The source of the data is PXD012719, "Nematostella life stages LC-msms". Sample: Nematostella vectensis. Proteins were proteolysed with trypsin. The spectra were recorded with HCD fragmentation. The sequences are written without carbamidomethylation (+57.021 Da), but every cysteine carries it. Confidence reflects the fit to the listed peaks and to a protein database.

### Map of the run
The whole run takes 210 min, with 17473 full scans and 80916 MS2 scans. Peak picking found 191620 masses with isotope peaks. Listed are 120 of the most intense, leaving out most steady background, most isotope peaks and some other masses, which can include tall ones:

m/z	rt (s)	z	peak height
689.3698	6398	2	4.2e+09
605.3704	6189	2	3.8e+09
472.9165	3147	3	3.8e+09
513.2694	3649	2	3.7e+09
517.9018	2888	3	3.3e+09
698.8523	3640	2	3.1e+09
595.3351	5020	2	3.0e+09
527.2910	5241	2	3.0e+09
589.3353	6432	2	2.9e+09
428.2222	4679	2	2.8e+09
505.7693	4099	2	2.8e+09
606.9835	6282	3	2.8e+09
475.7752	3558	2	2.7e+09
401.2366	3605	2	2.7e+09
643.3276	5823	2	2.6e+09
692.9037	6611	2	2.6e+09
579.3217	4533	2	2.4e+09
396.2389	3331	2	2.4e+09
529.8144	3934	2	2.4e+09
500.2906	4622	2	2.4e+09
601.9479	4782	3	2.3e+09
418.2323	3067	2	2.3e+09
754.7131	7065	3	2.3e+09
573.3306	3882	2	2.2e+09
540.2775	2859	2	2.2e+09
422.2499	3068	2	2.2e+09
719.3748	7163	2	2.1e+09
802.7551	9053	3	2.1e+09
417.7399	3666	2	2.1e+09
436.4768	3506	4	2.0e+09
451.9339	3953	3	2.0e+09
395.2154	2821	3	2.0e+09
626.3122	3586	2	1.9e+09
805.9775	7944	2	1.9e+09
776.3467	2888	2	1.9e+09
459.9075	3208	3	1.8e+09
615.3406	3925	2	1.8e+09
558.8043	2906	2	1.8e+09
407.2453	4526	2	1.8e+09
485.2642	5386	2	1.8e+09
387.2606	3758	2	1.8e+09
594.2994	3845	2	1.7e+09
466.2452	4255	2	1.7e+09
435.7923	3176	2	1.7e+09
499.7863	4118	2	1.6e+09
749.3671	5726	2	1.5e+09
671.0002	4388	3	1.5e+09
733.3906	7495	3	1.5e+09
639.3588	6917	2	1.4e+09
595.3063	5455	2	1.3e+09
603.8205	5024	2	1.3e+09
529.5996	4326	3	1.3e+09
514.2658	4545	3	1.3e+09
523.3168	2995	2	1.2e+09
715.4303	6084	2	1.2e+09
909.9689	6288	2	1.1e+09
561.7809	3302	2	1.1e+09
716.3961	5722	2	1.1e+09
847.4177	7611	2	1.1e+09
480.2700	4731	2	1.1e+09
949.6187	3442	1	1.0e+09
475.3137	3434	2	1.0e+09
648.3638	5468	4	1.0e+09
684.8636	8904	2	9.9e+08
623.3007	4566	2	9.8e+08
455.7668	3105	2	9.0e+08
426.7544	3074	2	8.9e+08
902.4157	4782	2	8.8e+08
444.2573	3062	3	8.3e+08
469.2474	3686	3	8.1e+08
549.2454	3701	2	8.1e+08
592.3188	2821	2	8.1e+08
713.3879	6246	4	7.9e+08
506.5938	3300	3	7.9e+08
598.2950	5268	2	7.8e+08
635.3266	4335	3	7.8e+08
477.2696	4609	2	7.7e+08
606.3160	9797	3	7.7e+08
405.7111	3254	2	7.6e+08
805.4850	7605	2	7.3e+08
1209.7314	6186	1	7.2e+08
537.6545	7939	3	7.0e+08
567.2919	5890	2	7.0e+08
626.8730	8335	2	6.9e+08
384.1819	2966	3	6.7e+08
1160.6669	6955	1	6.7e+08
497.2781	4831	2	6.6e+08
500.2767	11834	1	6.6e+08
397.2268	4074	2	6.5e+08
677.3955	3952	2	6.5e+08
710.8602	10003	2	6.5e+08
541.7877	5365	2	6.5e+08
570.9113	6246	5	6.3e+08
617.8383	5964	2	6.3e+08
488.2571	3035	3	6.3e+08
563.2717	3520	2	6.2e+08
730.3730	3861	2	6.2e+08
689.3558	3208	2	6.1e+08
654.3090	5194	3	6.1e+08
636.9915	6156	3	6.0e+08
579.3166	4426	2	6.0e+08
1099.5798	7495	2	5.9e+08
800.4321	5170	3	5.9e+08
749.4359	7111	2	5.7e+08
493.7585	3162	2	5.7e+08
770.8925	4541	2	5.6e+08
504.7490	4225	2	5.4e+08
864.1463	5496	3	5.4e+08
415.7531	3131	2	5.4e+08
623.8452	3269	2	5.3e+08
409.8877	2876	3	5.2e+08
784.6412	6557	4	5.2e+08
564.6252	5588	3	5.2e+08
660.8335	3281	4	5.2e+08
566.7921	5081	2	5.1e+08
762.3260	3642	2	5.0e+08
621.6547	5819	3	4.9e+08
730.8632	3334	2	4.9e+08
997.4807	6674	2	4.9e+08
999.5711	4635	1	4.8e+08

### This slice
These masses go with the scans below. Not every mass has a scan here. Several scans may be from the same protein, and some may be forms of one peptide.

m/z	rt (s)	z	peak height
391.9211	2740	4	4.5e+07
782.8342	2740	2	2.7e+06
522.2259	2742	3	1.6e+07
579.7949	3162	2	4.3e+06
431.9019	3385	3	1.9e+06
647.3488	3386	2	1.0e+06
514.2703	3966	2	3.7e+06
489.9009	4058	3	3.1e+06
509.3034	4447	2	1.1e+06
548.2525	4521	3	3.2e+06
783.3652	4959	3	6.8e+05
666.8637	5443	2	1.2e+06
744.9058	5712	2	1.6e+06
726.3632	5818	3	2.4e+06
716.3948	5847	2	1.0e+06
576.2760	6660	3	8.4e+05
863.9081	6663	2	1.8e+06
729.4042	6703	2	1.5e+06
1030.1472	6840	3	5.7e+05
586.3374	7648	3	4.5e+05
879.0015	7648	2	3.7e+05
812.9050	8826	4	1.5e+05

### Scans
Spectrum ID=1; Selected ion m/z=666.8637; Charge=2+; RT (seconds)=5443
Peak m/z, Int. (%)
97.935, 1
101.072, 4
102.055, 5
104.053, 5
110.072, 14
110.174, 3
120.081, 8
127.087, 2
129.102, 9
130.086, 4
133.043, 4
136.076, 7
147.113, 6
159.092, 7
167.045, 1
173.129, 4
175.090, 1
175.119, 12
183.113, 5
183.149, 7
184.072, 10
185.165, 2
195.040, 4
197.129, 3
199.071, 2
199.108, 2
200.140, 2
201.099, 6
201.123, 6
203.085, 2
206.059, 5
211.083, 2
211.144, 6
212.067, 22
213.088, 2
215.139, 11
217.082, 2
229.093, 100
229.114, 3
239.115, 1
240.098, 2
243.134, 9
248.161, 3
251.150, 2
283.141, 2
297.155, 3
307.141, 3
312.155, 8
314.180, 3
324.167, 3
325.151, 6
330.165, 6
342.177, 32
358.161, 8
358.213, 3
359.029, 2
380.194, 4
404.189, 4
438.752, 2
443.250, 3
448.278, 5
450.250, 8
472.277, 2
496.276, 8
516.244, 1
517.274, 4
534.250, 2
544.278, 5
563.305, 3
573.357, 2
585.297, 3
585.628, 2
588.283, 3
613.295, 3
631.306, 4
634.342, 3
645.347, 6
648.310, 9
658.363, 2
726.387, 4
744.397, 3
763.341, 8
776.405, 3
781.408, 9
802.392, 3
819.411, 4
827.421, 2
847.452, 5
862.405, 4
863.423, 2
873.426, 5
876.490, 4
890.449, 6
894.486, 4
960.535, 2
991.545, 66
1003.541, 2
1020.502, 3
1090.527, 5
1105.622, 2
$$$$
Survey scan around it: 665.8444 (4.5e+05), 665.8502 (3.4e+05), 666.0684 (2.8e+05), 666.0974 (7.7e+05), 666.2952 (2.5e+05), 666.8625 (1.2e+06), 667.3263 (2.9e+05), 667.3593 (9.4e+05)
Likeliest peptide: NNIPIFADSITK
Match probability: 99%
Protein: Uncharacterized protein (NEMVEDRAFT_v1g248489, A7T1D0)
Labelled peaks:
120.081: imm. F
129.102: y1-H2O
130.086: y1-NH3
147.113: y1
173.129: internal-SI-CO
183.113: internal-SI-H2O
183.149: internal-IP-CO
197.129: internal-IT-H2O
201.099: a2
201.123: internal-SI
211.083: b2-H2O
211.144: internal-IP
212.067: b2-NH3
215.139: internal-IT
229.093: b2
248.161: y2
314.180: a3
324.167: b3-H2O
325.151: b3-NH3
342.177: b3
358.213: internal-PIF
448.278: y4
496.276: y9++
544.278: internal-PIFAD
563.305: y5
631.306: internal-PIFADS
634.342: y6
781.408: y7
876.490: y8-H2O
894.486: y8
991.545: y9

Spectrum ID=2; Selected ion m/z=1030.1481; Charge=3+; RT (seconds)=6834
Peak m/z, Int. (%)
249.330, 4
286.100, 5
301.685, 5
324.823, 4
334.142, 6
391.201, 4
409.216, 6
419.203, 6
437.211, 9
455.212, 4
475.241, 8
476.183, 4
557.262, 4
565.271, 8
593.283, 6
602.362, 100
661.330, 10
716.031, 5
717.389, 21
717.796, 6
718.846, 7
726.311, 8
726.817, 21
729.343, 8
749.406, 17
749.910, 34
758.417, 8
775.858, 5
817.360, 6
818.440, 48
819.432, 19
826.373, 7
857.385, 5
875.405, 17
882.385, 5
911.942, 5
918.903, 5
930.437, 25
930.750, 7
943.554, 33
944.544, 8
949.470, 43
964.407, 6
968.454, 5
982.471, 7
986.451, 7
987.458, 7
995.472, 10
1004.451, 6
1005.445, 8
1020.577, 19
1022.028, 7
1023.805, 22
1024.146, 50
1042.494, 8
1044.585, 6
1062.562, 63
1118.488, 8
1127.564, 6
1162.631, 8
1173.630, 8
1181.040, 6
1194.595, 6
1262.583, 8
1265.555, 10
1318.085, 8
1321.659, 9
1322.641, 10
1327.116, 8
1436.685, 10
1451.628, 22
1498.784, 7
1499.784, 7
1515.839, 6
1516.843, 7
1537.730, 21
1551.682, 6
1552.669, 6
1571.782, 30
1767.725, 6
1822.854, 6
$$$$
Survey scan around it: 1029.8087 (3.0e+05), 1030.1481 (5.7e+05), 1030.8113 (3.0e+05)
Likeliest peptide: EGLHQYFENFGEVTDCVLMTDPTTKR selected as M+1
Match probability: 99%
Protein: RRM domain-containing protein (NEMVEDRAFT_v1g129741, A7SSE0)
Labelled peaks:
301.685: y5++
334.142: internal-FGE
409.216: a4
419.203: b4-H2O
437.211: b4
475.241: y8++
476.183: internal-VTDC
565.271: b5
602.362: y5
661.330: y11++
717.389: y6
717.796: b12-NH3++
718.846: y12++
726.311: b12++
726.817: b12++ isotope
775.858: b13++
817.360: b14-H2O++
818.440: y7
826.373: b14++
857.385: b7-H2O
875.405: b7
911.942: y16++
949.470: y8
1004.451: b8
1023.805: parent-H2O+++
1024.146: parent-NH3+++
1042.494: y18++
1062.562: y9
1118.488: b9
1265.555: b10
1321.659: y11
1436.685: y12
1451.628: b12
1537.730: y13
1822.854: y16

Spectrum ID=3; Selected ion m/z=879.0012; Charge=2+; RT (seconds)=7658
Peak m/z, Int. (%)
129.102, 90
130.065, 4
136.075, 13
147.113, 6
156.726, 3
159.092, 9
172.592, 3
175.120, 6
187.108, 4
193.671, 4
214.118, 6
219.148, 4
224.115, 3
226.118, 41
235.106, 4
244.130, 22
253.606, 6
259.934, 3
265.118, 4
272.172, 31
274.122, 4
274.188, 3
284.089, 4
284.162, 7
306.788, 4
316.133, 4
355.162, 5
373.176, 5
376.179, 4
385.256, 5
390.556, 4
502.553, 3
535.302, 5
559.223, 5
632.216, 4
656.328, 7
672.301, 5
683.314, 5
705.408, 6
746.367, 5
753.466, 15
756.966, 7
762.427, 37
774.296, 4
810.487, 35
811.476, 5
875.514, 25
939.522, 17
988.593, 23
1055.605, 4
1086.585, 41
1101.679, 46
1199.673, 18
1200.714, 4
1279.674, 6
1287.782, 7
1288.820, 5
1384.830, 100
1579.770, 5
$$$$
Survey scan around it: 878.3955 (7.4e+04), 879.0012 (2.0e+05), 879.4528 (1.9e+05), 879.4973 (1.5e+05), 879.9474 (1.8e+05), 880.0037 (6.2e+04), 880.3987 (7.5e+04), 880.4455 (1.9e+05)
Likeliest peptide: (+42.01)-SDKPSVIILGGLGFVGR
Match probability: 99%
Protein: NAD-dependent epimerase/dehydratase domain-containing protein (NEMVEDRAFT_v1g182064, A7RUD0)
Labelled peaks:
175.120: y1
284.162: internal-PSV
355.162: b3-H2O
373.176: b3
535.302: y5
656.328: b6
705.408: y7
756.966: y15++
762.427: y8
875.514: y9
988.593: y10
1101.679: y11
1287.782: y13
1384.830: y14

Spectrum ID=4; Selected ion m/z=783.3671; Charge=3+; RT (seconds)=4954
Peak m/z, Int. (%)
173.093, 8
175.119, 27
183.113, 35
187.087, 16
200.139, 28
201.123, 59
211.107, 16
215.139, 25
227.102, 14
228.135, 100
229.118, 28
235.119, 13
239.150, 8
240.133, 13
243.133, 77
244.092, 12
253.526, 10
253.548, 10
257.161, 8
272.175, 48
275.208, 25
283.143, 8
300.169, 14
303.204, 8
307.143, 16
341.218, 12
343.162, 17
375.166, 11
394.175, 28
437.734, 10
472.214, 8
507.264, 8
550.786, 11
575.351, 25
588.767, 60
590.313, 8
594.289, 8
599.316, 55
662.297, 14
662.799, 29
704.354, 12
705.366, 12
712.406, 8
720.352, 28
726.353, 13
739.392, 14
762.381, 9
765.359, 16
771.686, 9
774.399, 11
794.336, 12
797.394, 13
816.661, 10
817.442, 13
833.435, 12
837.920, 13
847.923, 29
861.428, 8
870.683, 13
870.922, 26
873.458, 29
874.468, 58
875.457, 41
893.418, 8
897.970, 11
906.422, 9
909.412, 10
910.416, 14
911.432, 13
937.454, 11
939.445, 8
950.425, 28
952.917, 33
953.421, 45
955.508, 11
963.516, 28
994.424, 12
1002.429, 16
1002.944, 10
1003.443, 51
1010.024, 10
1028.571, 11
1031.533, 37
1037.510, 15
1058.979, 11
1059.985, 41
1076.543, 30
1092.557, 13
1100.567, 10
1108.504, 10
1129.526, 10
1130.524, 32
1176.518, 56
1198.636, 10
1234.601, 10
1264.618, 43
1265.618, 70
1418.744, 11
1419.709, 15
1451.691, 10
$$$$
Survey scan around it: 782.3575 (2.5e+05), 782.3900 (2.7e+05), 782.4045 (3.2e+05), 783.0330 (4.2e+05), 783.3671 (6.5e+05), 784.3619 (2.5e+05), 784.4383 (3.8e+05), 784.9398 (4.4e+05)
Likeliest peptide: LNLTSVQDREICCYSISCK selected as M+2
Match probability: 90%
Protein: ADP-ribosylation factor-like protein 8B (NEMVEDRAFT_v1g236613, A7RT65)
Labelled peaks:
200.139: a2
211.107: b2-NH3
228.135: b2
307.143: y2
341.218: b3
394.175: y3
507.264: y4
594.289: y5
739.392: b7-NH3
952.917: y15++
953.421: y15++ isotope
1003.443: y16++
1059.985: y17++

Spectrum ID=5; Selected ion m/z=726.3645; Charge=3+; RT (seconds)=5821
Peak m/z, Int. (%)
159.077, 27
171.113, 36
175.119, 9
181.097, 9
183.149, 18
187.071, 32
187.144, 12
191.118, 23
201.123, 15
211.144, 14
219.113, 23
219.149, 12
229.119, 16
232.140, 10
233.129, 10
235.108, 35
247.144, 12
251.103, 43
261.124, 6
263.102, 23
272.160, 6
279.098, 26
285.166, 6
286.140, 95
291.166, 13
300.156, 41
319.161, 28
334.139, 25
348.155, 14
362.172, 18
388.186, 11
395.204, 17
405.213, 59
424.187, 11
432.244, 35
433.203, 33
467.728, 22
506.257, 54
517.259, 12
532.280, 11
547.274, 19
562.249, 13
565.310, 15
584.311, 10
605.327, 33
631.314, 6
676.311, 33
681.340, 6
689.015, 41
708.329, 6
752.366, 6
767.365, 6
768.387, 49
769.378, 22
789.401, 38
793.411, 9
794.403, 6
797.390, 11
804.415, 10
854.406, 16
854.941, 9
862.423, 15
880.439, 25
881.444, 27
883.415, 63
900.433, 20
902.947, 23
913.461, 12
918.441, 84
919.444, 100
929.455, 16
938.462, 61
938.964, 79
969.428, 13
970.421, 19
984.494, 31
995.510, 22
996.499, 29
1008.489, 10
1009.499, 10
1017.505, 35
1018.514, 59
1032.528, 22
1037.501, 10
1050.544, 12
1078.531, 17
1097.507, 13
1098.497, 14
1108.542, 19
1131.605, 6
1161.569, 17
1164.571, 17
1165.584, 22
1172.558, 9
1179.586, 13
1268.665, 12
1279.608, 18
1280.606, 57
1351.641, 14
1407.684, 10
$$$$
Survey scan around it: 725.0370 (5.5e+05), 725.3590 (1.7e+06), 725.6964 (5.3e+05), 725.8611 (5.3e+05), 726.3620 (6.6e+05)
Likeliest peptide: DAIAGRPYSFTLDYVTNGSK selected as M+2
Match probability: 99%
Protein: Steroid 21-hydroxylase (NEMVEDRAFT_v1g234969, A7S5T4)
Labelled peaks:
159.077: a2
187.071: b2
272.160: a3
285.166: internal-AGR
291.166: y3
300.156: b3
348.155: internal-PYS
388.186: y4-NH3
405.213: y4
433.203: y8-H2O++
506.257: y5
584.311: b6
605.327: y6
768.387: y7
883.415: y8
902.947: y16++
913.461: b9-H2O
929.455: y17-H2O++
938.462: y17++
938.964: y17++ isotope
996.499: y9
1078.531: b10
1161.569: b11-H2O
1179.586: b11
1407.684: b13

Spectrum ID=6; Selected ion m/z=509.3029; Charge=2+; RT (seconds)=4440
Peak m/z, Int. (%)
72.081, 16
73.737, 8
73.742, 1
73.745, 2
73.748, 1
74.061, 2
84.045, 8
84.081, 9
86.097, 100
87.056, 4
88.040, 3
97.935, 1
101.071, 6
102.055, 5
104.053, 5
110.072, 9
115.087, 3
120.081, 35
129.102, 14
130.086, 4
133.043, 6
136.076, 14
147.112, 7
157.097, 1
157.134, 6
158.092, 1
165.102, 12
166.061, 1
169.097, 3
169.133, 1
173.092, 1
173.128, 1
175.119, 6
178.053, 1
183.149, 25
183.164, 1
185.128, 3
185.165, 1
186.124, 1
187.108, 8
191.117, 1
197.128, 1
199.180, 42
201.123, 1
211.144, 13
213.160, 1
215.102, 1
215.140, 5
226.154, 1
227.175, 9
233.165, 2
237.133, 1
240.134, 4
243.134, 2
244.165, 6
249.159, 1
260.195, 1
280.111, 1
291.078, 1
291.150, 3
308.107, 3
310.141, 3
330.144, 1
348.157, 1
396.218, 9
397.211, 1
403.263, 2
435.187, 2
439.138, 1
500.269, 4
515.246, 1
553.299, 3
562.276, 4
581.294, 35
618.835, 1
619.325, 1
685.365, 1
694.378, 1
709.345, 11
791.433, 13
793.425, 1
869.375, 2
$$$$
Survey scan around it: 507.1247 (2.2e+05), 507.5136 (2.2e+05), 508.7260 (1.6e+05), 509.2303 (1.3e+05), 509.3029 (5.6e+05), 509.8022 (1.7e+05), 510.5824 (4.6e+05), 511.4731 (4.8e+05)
Likeliest peptide: IIPLPSYSK
Match probability: 95%
Protein: Agmatine deiminase (NEMVEDRAFT_v1g246873, A7SR61)
Labelled peaks:
84.081: imm. K-NH3
86.097: imm. L/I
129.102: y1-H2O
130.086: y1-NH3
136.076: imm. Y
147.112: y1
183.149: internal-IP-CO
199.180: a2
211.144: internal-IP
227.175: b2
291.150: y5++
330.144: internal-PSY-H2O
348.157: internal-PSY
396.218: y7++
397.211: y3
435.187: internal-PSYS
581.294: y5
694.378: y6
791.433: y7

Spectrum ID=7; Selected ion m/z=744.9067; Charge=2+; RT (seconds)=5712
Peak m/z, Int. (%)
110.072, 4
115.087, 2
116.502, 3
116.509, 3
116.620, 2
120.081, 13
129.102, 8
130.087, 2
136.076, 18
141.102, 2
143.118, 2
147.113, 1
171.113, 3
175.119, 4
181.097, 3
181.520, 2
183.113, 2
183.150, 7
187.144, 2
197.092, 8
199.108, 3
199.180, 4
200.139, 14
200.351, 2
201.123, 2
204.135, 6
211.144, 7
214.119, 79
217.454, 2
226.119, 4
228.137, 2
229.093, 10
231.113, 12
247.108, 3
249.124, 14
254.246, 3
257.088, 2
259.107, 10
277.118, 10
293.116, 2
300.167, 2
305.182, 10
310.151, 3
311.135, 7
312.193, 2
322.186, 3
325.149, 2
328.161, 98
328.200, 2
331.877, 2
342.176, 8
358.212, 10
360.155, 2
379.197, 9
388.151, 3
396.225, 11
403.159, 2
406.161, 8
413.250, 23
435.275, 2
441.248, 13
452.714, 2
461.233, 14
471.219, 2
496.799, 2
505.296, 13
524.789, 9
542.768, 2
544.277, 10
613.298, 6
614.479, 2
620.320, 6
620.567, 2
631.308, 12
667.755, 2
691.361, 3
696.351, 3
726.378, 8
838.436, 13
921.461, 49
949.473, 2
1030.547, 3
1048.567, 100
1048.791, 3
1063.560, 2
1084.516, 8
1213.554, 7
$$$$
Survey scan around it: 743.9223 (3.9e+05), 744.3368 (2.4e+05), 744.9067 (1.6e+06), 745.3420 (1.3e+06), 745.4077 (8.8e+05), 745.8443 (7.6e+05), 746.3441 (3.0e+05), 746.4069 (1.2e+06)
Likeliest peptide: unknown

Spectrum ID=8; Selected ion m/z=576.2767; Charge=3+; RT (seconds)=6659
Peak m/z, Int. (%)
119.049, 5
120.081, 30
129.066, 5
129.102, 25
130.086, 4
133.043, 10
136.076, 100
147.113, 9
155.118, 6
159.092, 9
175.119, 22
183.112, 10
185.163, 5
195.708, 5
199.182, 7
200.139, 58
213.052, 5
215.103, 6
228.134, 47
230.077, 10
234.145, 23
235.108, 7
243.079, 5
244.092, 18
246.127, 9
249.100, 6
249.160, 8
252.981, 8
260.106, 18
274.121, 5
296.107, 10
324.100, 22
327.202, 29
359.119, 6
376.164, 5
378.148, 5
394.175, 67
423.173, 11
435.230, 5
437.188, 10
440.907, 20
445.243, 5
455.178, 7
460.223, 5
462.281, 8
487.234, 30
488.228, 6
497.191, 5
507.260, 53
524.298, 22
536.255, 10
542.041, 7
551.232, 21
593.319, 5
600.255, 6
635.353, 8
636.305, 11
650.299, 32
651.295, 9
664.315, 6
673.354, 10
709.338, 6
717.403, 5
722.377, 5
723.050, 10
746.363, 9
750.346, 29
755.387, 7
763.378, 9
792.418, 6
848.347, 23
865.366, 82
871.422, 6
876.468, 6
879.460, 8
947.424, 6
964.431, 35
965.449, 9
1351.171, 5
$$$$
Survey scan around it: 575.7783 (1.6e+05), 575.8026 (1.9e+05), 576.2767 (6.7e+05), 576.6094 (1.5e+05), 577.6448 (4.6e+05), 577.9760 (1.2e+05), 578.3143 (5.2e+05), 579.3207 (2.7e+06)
Likeliest peptide: NLVCYLVDNELCSK
Match probability: 99%
Protein: NAD-dependent epimerase/dehydratase domain-containing protein (NEMVEDRAFT_v1g182064, A7RUD0)
Labelled peaks:
129.102: y1-H2O
130.086: y1-NH3
133.043: imm. C(cam)
136.076: imm. Y
147.113: y1
200.139: a2
215.103: internal-VD
228.134: b2
230.077: internal-DN
234.145: y2
244.092: internal-NE
246.127: internal-LC-CO
260.106: internal-VC
274.121: internal-LC
296.107: internal-CY-CO
324.100: internal-CY
327.202: b3
359.119: internal-DNE
376.164: y3-H2O
394.175: y3
423.173: internal-VCY
437.188: internal-CYL
487.234: b4
507.260: y4
536.255: internal-LVCY
636.305: y5
650.299: b5
746.363: b6-NH3
750.346: y6
763.378: b6
848.347: y7-NH3
865.366: y7
947.424: y8-NH3
964.431: y8

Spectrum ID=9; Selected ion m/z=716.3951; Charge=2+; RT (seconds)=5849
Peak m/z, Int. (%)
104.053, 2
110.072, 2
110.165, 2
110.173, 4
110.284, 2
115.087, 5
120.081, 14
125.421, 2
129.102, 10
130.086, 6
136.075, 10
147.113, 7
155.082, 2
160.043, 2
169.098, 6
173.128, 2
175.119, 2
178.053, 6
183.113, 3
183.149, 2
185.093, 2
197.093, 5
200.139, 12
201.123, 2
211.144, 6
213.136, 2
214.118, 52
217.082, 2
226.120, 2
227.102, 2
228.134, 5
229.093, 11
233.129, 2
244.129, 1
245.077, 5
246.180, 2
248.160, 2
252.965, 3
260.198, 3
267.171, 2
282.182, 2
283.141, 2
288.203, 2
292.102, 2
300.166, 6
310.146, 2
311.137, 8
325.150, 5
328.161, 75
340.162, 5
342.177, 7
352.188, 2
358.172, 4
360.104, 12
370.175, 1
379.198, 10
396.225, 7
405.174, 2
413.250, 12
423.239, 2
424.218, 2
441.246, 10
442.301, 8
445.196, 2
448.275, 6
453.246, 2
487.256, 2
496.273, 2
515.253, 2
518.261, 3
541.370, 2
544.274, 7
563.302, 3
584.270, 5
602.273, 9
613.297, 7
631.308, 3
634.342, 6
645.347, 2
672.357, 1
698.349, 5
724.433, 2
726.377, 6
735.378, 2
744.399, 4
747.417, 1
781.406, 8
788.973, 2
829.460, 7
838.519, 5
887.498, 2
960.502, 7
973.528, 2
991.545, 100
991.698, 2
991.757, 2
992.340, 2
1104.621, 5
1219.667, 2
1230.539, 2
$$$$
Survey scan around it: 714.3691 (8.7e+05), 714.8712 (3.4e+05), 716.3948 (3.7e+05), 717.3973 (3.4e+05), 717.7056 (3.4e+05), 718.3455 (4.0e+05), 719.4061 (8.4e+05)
Compared with scan 1, the neutral mass is about 99.06 Da heavier. Shared peaks include scan 1's y1, y2, y4, y5, y6, y7, y9 and y9++. Shifted by that mass: that scan's b2 to 328.161 (b3 here), b3 to 441.246 (b4 here).
Likeliest peptide: VNNIPIFADSITK
Match probability: 99%
Protein: Uncharacterized protein (NEMVEDRAFT_v1g248489, A7T1D0)
Labelled peaks:
120.081: imm. F
129.102: y1-H2O
130.086: y1-NH3
147.113: y1
173.128: internal-SI-CO
183.113: internal-SI-H2O
183.149: internal-IP-CO
197.093: b2-NH3
200.139: internal-NI-CO
201.123: internal-SI
211.144: internal-IP
214.118: b2
228.134: internal-NI
229.093: internal-NN
248.160: y2
300.166: a3
310.146: b3-H2O
311.137: b3-NH3
328.161: b3
342.177: internal-NNI
413.250: a4
423.239: b4-H2O
424.218: b4-NH3
441.246: b4
448.275: y4
496.273: y9++
544.274: internal-PIFAD
563.302: y5
631.308: internal-PIFADS
634.342: y6
781.406: y7
973.528: y9-H2O
991.545: y9
1104.621: y10

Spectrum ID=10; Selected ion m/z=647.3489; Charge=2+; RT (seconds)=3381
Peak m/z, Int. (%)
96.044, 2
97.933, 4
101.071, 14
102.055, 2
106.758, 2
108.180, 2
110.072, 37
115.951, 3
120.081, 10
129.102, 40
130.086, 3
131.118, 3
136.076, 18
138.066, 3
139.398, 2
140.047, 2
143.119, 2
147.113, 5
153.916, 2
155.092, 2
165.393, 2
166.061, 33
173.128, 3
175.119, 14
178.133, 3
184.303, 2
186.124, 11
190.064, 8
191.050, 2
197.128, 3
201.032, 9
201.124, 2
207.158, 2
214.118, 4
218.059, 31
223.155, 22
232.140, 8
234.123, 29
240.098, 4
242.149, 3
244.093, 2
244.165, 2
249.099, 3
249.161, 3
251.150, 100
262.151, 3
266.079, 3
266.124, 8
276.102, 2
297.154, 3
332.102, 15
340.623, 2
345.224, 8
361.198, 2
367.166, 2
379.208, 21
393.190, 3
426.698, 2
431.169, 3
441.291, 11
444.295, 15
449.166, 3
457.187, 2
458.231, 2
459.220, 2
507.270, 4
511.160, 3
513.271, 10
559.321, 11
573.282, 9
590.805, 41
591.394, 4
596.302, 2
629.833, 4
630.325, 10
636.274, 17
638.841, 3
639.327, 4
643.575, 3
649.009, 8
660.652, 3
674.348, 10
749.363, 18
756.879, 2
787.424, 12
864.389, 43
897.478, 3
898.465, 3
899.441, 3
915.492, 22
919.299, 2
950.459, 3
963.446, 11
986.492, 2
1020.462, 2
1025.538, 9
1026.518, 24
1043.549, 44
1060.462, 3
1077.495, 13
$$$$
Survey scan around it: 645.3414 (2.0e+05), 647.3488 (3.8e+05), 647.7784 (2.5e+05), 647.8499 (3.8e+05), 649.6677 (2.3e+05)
Likeliest peptide: LHQQLDDVIGR
Match probability: 99%
Protein: Steroid 21-hydroxylase (NEMVEDRAFT_v1g234969, A7S5T4)
Labelled peaks:
101.071: imm. Q
110.072: imm. H
175.119: y1
223.155: a2
232.140: y2
242.149: internal-QL
251.150: b2
266.124: internal-HQ
345.224: y3
361.198: b3-H2O
379.208: b3
444.295: y4
507.270: b4
513.271: y9-H2O++
559.321: y5
590.805: y10++
638.841: parent-NH3++
674.348: y6
787.424: y7
897.478: y8-H2O
898.465: y8-NH3
915.492: y8
1025.538: y9-H2O
1026.518: y9-NH3
1043.549: y9
Likely also present: GCNVDINEMSR [z=2] - b2 218.059, y2 262.151, b3 332.102, y3 393.190, b4 431.169, y5 636.274, y6 749.363, y7 864.389, y9 1077.495

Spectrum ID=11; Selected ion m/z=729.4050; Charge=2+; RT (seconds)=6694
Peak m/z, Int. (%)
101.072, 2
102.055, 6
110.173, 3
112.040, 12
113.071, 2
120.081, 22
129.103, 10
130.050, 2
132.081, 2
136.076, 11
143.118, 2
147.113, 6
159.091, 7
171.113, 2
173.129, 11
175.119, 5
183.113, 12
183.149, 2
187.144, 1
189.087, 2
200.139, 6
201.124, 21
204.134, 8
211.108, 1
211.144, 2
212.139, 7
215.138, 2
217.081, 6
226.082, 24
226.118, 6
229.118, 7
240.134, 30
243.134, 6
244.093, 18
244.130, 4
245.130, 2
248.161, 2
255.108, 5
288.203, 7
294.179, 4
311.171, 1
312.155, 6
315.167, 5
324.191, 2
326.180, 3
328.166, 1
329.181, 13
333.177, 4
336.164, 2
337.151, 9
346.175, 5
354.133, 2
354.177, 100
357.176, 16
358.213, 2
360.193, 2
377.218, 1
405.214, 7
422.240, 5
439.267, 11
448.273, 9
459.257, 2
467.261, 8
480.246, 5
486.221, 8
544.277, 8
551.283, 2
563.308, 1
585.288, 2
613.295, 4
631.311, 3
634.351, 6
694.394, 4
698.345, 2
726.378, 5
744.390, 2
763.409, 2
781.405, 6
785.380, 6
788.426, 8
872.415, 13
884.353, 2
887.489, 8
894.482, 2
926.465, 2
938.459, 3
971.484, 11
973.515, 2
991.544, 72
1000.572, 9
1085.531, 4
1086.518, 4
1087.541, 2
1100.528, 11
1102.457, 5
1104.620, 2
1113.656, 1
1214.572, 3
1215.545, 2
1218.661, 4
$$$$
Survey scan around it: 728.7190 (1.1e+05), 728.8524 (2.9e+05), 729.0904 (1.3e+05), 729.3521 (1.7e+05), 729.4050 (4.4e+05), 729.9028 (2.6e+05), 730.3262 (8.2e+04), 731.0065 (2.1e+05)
Against scan 9, this peptide measures about 26.02 Da heavier. Recurring here: that scan's y1, y2, y4, y5, y6, y7, y9 and y10. Shifted by that mass: scan 9's b2 to 240.134, b3 to 354.177, b4 to 467.261.
Likeliest peptide: (+26.02)-VNNIPIFADSITK
Match probability: 85%
Protein: Uncharacterized protein (NEMVEDRAFT_v1g248489, A7T1D0)
Labelled peaks:
120.081: imm. F
129.103: y1-H2O
147.113: y1
212.139: a2
240.134: b2
248.161: y2
326.180: a3
336.164: b3-H2O
337.151: b3-NH3
354.177: b3
358.213: internal-PIF
439.267: a4
448.273: y4
467.261: b4
544.277: internal-PIFAD
563.308: y5
631.311: internal-PIFADS
634.351: y6
763.409: y7-H2O
781.405: y7
894.482: y8
991.544: y9
1104.620: y10
1218.661: y11

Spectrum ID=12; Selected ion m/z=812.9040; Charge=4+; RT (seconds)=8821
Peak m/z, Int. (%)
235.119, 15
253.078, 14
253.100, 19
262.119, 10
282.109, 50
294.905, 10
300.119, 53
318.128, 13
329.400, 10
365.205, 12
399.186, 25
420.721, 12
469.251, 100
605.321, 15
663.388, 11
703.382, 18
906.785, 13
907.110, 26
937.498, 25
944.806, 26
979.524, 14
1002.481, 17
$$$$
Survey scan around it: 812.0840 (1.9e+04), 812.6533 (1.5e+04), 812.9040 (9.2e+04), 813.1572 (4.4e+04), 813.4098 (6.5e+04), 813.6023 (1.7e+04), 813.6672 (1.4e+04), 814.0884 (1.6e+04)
Likeliest peptide: DTTVIFNLWGVHLDPTEWADPHVFNPAR selected as M+1
Match probability: 55%
Protein: Steroid 21-hydroxylase (NEMVEDRAFT_v1g234969, A7S5T4), if the peptide is right
Labelled peaks:
235.119: internal-PH
262.119: internal-FN
300.119: b3-H2O
318.128: b3
399.186: b4-H2O
420.721: y7++
469.251: y8++
703.382: y6
906.785: y23+++
937.498: y8

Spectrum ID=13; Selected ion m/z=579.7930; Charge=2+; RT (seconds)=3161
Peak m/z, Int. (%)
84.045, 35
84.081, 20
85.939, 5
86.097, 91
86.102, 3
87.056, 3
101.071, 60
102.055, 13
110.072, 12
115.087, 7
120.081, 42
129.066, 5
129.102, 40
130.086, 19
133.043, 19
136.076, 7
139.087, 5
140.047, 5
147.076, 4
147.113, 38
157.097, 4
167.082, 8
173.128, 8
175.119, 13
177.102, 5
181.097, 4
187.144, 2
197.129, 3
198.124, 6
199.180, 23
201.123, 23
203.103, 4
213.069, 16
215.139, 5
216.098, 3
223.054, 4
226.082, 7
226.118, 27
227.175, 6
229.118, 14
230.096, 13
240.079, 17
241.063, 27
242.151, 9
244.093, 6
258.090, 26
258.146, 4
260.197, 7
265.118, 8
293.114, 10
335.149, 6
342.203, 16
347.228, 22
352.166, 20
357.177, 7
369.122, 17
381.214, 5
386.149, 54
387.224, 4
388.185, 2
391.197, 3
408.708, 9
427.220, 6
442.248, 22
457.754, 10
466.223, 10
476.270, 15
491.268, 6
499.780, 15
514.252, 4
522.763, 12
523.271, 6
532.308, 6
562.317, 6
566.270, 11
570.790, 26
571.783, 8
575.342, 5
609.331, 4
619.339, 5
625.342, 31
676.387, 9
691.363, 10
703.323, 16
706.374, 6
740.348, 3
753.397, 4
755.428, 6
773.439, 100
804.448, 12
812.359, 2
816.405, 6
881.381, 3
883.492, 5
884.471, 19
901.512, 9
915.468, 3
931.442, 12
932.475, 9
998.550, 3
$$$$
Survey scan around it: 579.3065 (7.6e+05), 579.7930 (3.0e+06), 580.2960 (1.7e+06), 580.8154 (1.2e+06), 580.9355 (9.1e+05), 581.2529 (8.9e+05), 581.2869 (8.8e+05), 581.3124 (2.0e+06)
Likeliest peptide: CPQPTVESLK
Match probability: 99%
Protein: NAD-dependent epimerase/dehydratase domain-containing protein (NEMVEDRAFT_v1g182064, A7RUD0)
Labelled peaks:
84.045: imm. E-H2O
84.081: imm. K-NH3
86.097: imm. L/I
101.071: imm. Q
102.055: imm. E
129.102: y1-H2O
130.086: y1-NH3
133.043: a1
147.113: y1
173.128: internal-TV-CO
198.124: internal-PQ-CO
201.123: internal-TV
226.118: internal-PQ
229.118: internal-VE
230.096: a2
240.079: b2-H2O
258.090: b2
260.197: y2
347.228: y3
369.122: b3-NH3
386.149: b3
387.224: y7++
427.220: internal-PTVE
442.248: y8-H2O++
476.270: y4
491.268: y9-NH3++
499.780: y9++
514.252: internal-PTVES
570.790: parent-H2O++
575.342: y5
676.387: y6
755.428: y7-H2O
773.439: y7
812.359: b7
881.381: b8-H2O
883.492: y8-H2O
884.471: y8-NH3
998.550: y9

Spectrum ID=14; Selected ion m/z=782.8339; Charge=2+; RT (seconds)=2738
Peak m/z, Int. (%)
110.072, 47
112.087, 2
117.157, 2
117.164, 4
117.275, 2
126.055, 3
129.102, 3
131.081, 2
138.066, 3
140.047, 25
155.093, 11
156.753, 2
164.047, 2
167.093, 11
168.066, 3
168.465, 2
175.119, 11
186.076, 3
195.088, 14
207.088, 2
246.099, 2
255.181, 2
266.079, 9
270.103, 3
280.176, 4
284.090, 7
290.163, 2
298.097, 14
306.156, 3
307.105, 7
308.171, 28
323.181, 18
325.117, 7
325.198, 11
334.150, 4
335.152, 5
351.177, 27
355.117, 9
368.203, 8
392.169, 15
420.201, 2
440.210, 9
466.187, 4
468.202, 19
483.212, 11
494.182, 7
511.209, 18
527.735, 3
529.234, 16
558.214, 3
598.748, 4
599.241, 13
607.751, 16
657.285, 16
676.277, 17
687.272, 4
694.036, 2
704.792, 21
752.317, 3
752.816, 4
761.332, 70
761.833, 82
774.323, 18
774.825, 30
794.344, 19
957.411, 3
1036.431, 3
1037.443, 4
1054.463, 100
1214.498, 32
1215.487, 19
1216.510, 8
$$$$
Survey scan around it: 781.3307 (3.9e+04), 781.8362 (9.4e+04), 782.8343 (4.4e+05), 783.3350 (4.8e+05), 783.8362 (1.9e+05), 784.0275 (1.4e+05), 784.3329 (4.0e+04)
Likeliest peptide: (+43.01)-LGHCPYHQHGCR
Match probability: 85%
Protein: Uncharacterized protein (NEMVEDRAFT_v1g248489, A7T1D0)
Labelled peaks:
110.072: imm. H
112.087: imm. R-NH3
129.102: a1
167.093: internal-GH-CO
175.119: y1
195.088: internal-GH
270.103: internal-HC-CO
298.097: internal-HC
323.181: a3
335.152: y2
351.177: b3
355.117: internal-GHC
392.169: y3
483.212: a4
511.209: b4
527.735: y8++
529.234: y4
558.214: internal-HCPY
599.241: y9-NH3++
607.751: y9++
657.285: y5
676.277: y10++
687.272: b11-NH3++
704.792: y11++
774.323: parent-NH3++
774.825: parent-NH3++ isotope
794.344: y6
957.411: y7
1036.431: b8
1037.443: y8-NH3
1054.463: y8
1214.498: y9

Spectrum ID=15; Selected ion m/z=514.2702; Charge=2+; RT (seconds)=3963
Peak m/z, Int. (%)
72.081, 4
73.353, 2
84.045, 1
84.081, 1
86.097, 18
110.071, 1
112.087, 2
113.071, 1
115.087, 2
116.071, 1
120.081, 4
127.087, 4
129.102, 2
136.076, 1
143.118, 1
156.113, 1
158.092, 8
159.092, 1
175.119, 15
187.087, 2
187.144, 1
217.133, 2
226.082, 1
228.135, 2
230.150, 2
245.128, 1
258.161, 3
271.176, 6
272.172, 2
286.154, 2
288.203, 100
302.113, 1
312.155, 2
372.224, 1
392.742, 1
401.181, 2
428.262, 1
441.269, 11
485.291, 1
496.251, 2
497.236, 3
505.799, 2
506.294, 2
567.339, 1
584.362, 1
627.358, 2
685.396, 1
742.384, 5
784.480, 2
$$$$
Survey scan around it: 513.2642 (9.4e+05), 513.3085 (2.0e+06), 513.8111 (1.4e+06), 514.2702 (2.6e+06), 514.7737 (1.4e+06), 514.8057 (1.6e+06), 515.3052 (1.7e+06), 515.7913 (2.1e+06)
Likeliest peptide: VWDIGGQPR
Match probability: 95%
Protein: ADP-ribosylation factor-like protein 8B (NEMVEDRAFT_v1g236613, A7RT65)
Labelled peaks:
72.081: imm. V
84.045: imm. Q-NH3
86.097: imm. L/I
112.087: imm. R-NH3
158.092: y1-NH3
159.092: imm. W
175.119: y1
228.135: internal-IGG
258.161: a2
272.172: y2
286.154: b2
401.181: b3
496.251: b4-H2O
627.358: y6
742.384: y7

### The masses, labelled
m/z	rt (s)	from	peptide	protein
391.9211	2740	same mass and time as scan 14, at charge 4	(+43.01)-LGHCPYHQHGCR	Uncharacterized protein (A7T1D0)
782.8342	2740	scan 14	(+43.01)-LGHCPYHQHGCR	Uncharacterized protein (A7T1D0)
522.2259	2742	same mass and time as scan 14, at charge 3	(+43.01)-LGHCPYHQHGCR	Uncharacterized protein (A7T1D0)
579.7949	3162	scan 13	CPQPTVESLK	NAD-dependent epimerase/dehydratase domain-containing protein (A7RUD0)
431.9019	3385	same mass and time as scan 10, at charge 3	LHQQLDDVIGR	Steroid 21-hydroxylase (A7S5T4)
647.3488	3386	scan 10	LHQQLDDVIGR	Steroid 21-hydroxylase (A7S5T4)
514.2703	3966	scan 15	VWDIGGQPR	ADP-ribosylation factor-like protein 8B (A7RT65)
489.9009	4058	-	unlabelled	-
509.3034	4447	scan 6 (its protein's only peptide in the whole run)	IIPLPSYSK	Agmatine deiminase (A7SR61) (rests on one peptide)
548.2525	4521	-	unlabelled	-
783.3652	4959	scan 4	LNLTSVQDREICCYSISCK selected as M+2	ADP-ribosylation factor-like protein 8B (A7RT65)
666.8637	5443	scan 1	NNIPIFADSITK	Uncharacterized protein (A7T1D0)
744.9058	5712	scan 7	unlabelled	-
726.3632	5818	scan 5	DAIAGRPYSFTLDYVTNGSK selected as M+2	Steroid 21-hydroxylase (A7S5T4)
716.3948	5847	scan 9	VNNIPIFADSITK	Uncharacterized protein (A7T1D0)
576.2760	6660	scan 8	NLVCYLVDNELCSK	NAD-dependent epimerase/dehydratase domain-containing protein (A7RUD0)
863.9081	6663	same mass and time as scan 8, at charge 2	NLVCYLVDNELCSK	NAD-dependent epimerase/dehydratase domain-containing protein (A7RUD0)
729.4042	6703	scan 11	(+26.02)-VNNIPIFADSITK	Uncharacterized protein (A7T1D0)
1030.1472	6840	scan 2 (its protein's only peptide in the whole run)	EGLHQYFENFGEVTDCVLMTDPTTKR selected as M+1	RRM domain-containing protein (A7SSE0) (rests on one peptide)
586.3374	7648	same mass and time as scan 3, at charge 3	(+42.01)-SDKPSVIILGGLGFVGR	NAD-dependent epimerase/dehydratase domain-containing protein (A7RUD0)
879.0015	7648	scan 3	(+42.01)-SDKPSVIILGGLGFVGR	NAD-dependent epimerase/dehydratase domain-containing protein (A7RUD0)
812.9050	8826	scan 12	DTTVIFNLWGVHLDPTEWADPHVFNPAR selected as M+1 (uncertain)	Steroid 21-hydroxylase (A7S5T4), if the peptide is right

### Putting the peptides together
- Scans 1, 9, 11 and 14: 3 peptides of Uncharacterized protein (NEMVEDRAFT_v1g248489, A7T1D0). These scans cover residues 97-121 of its 121 residues.
- Scans 3, 8 and 13: 3 peptides of NAD-dependent epimerase/dehydratase domain-containing protein (NEMVEDRAFT_v1g182064, A7RUD0). These scans cover residues 2-32 and 339-348 of its 368 residues.
- Scans 4 and 15: 2 peptides of ADP-ribosylation factor-like protein 8B (NEMVEDRAFT_v1g236613, A7RT65). These scans cover residues 69-77 and 147-165 of its 185 residues.
- Scans 5 and 10: 2 peptides of Steroid 21-hydroxylase (NEMVEDRAFT_v1g234969, A7S5T4). These scans cover residues 93-112 and 324-334 of its 493 residues. Scan 12 may belong here too.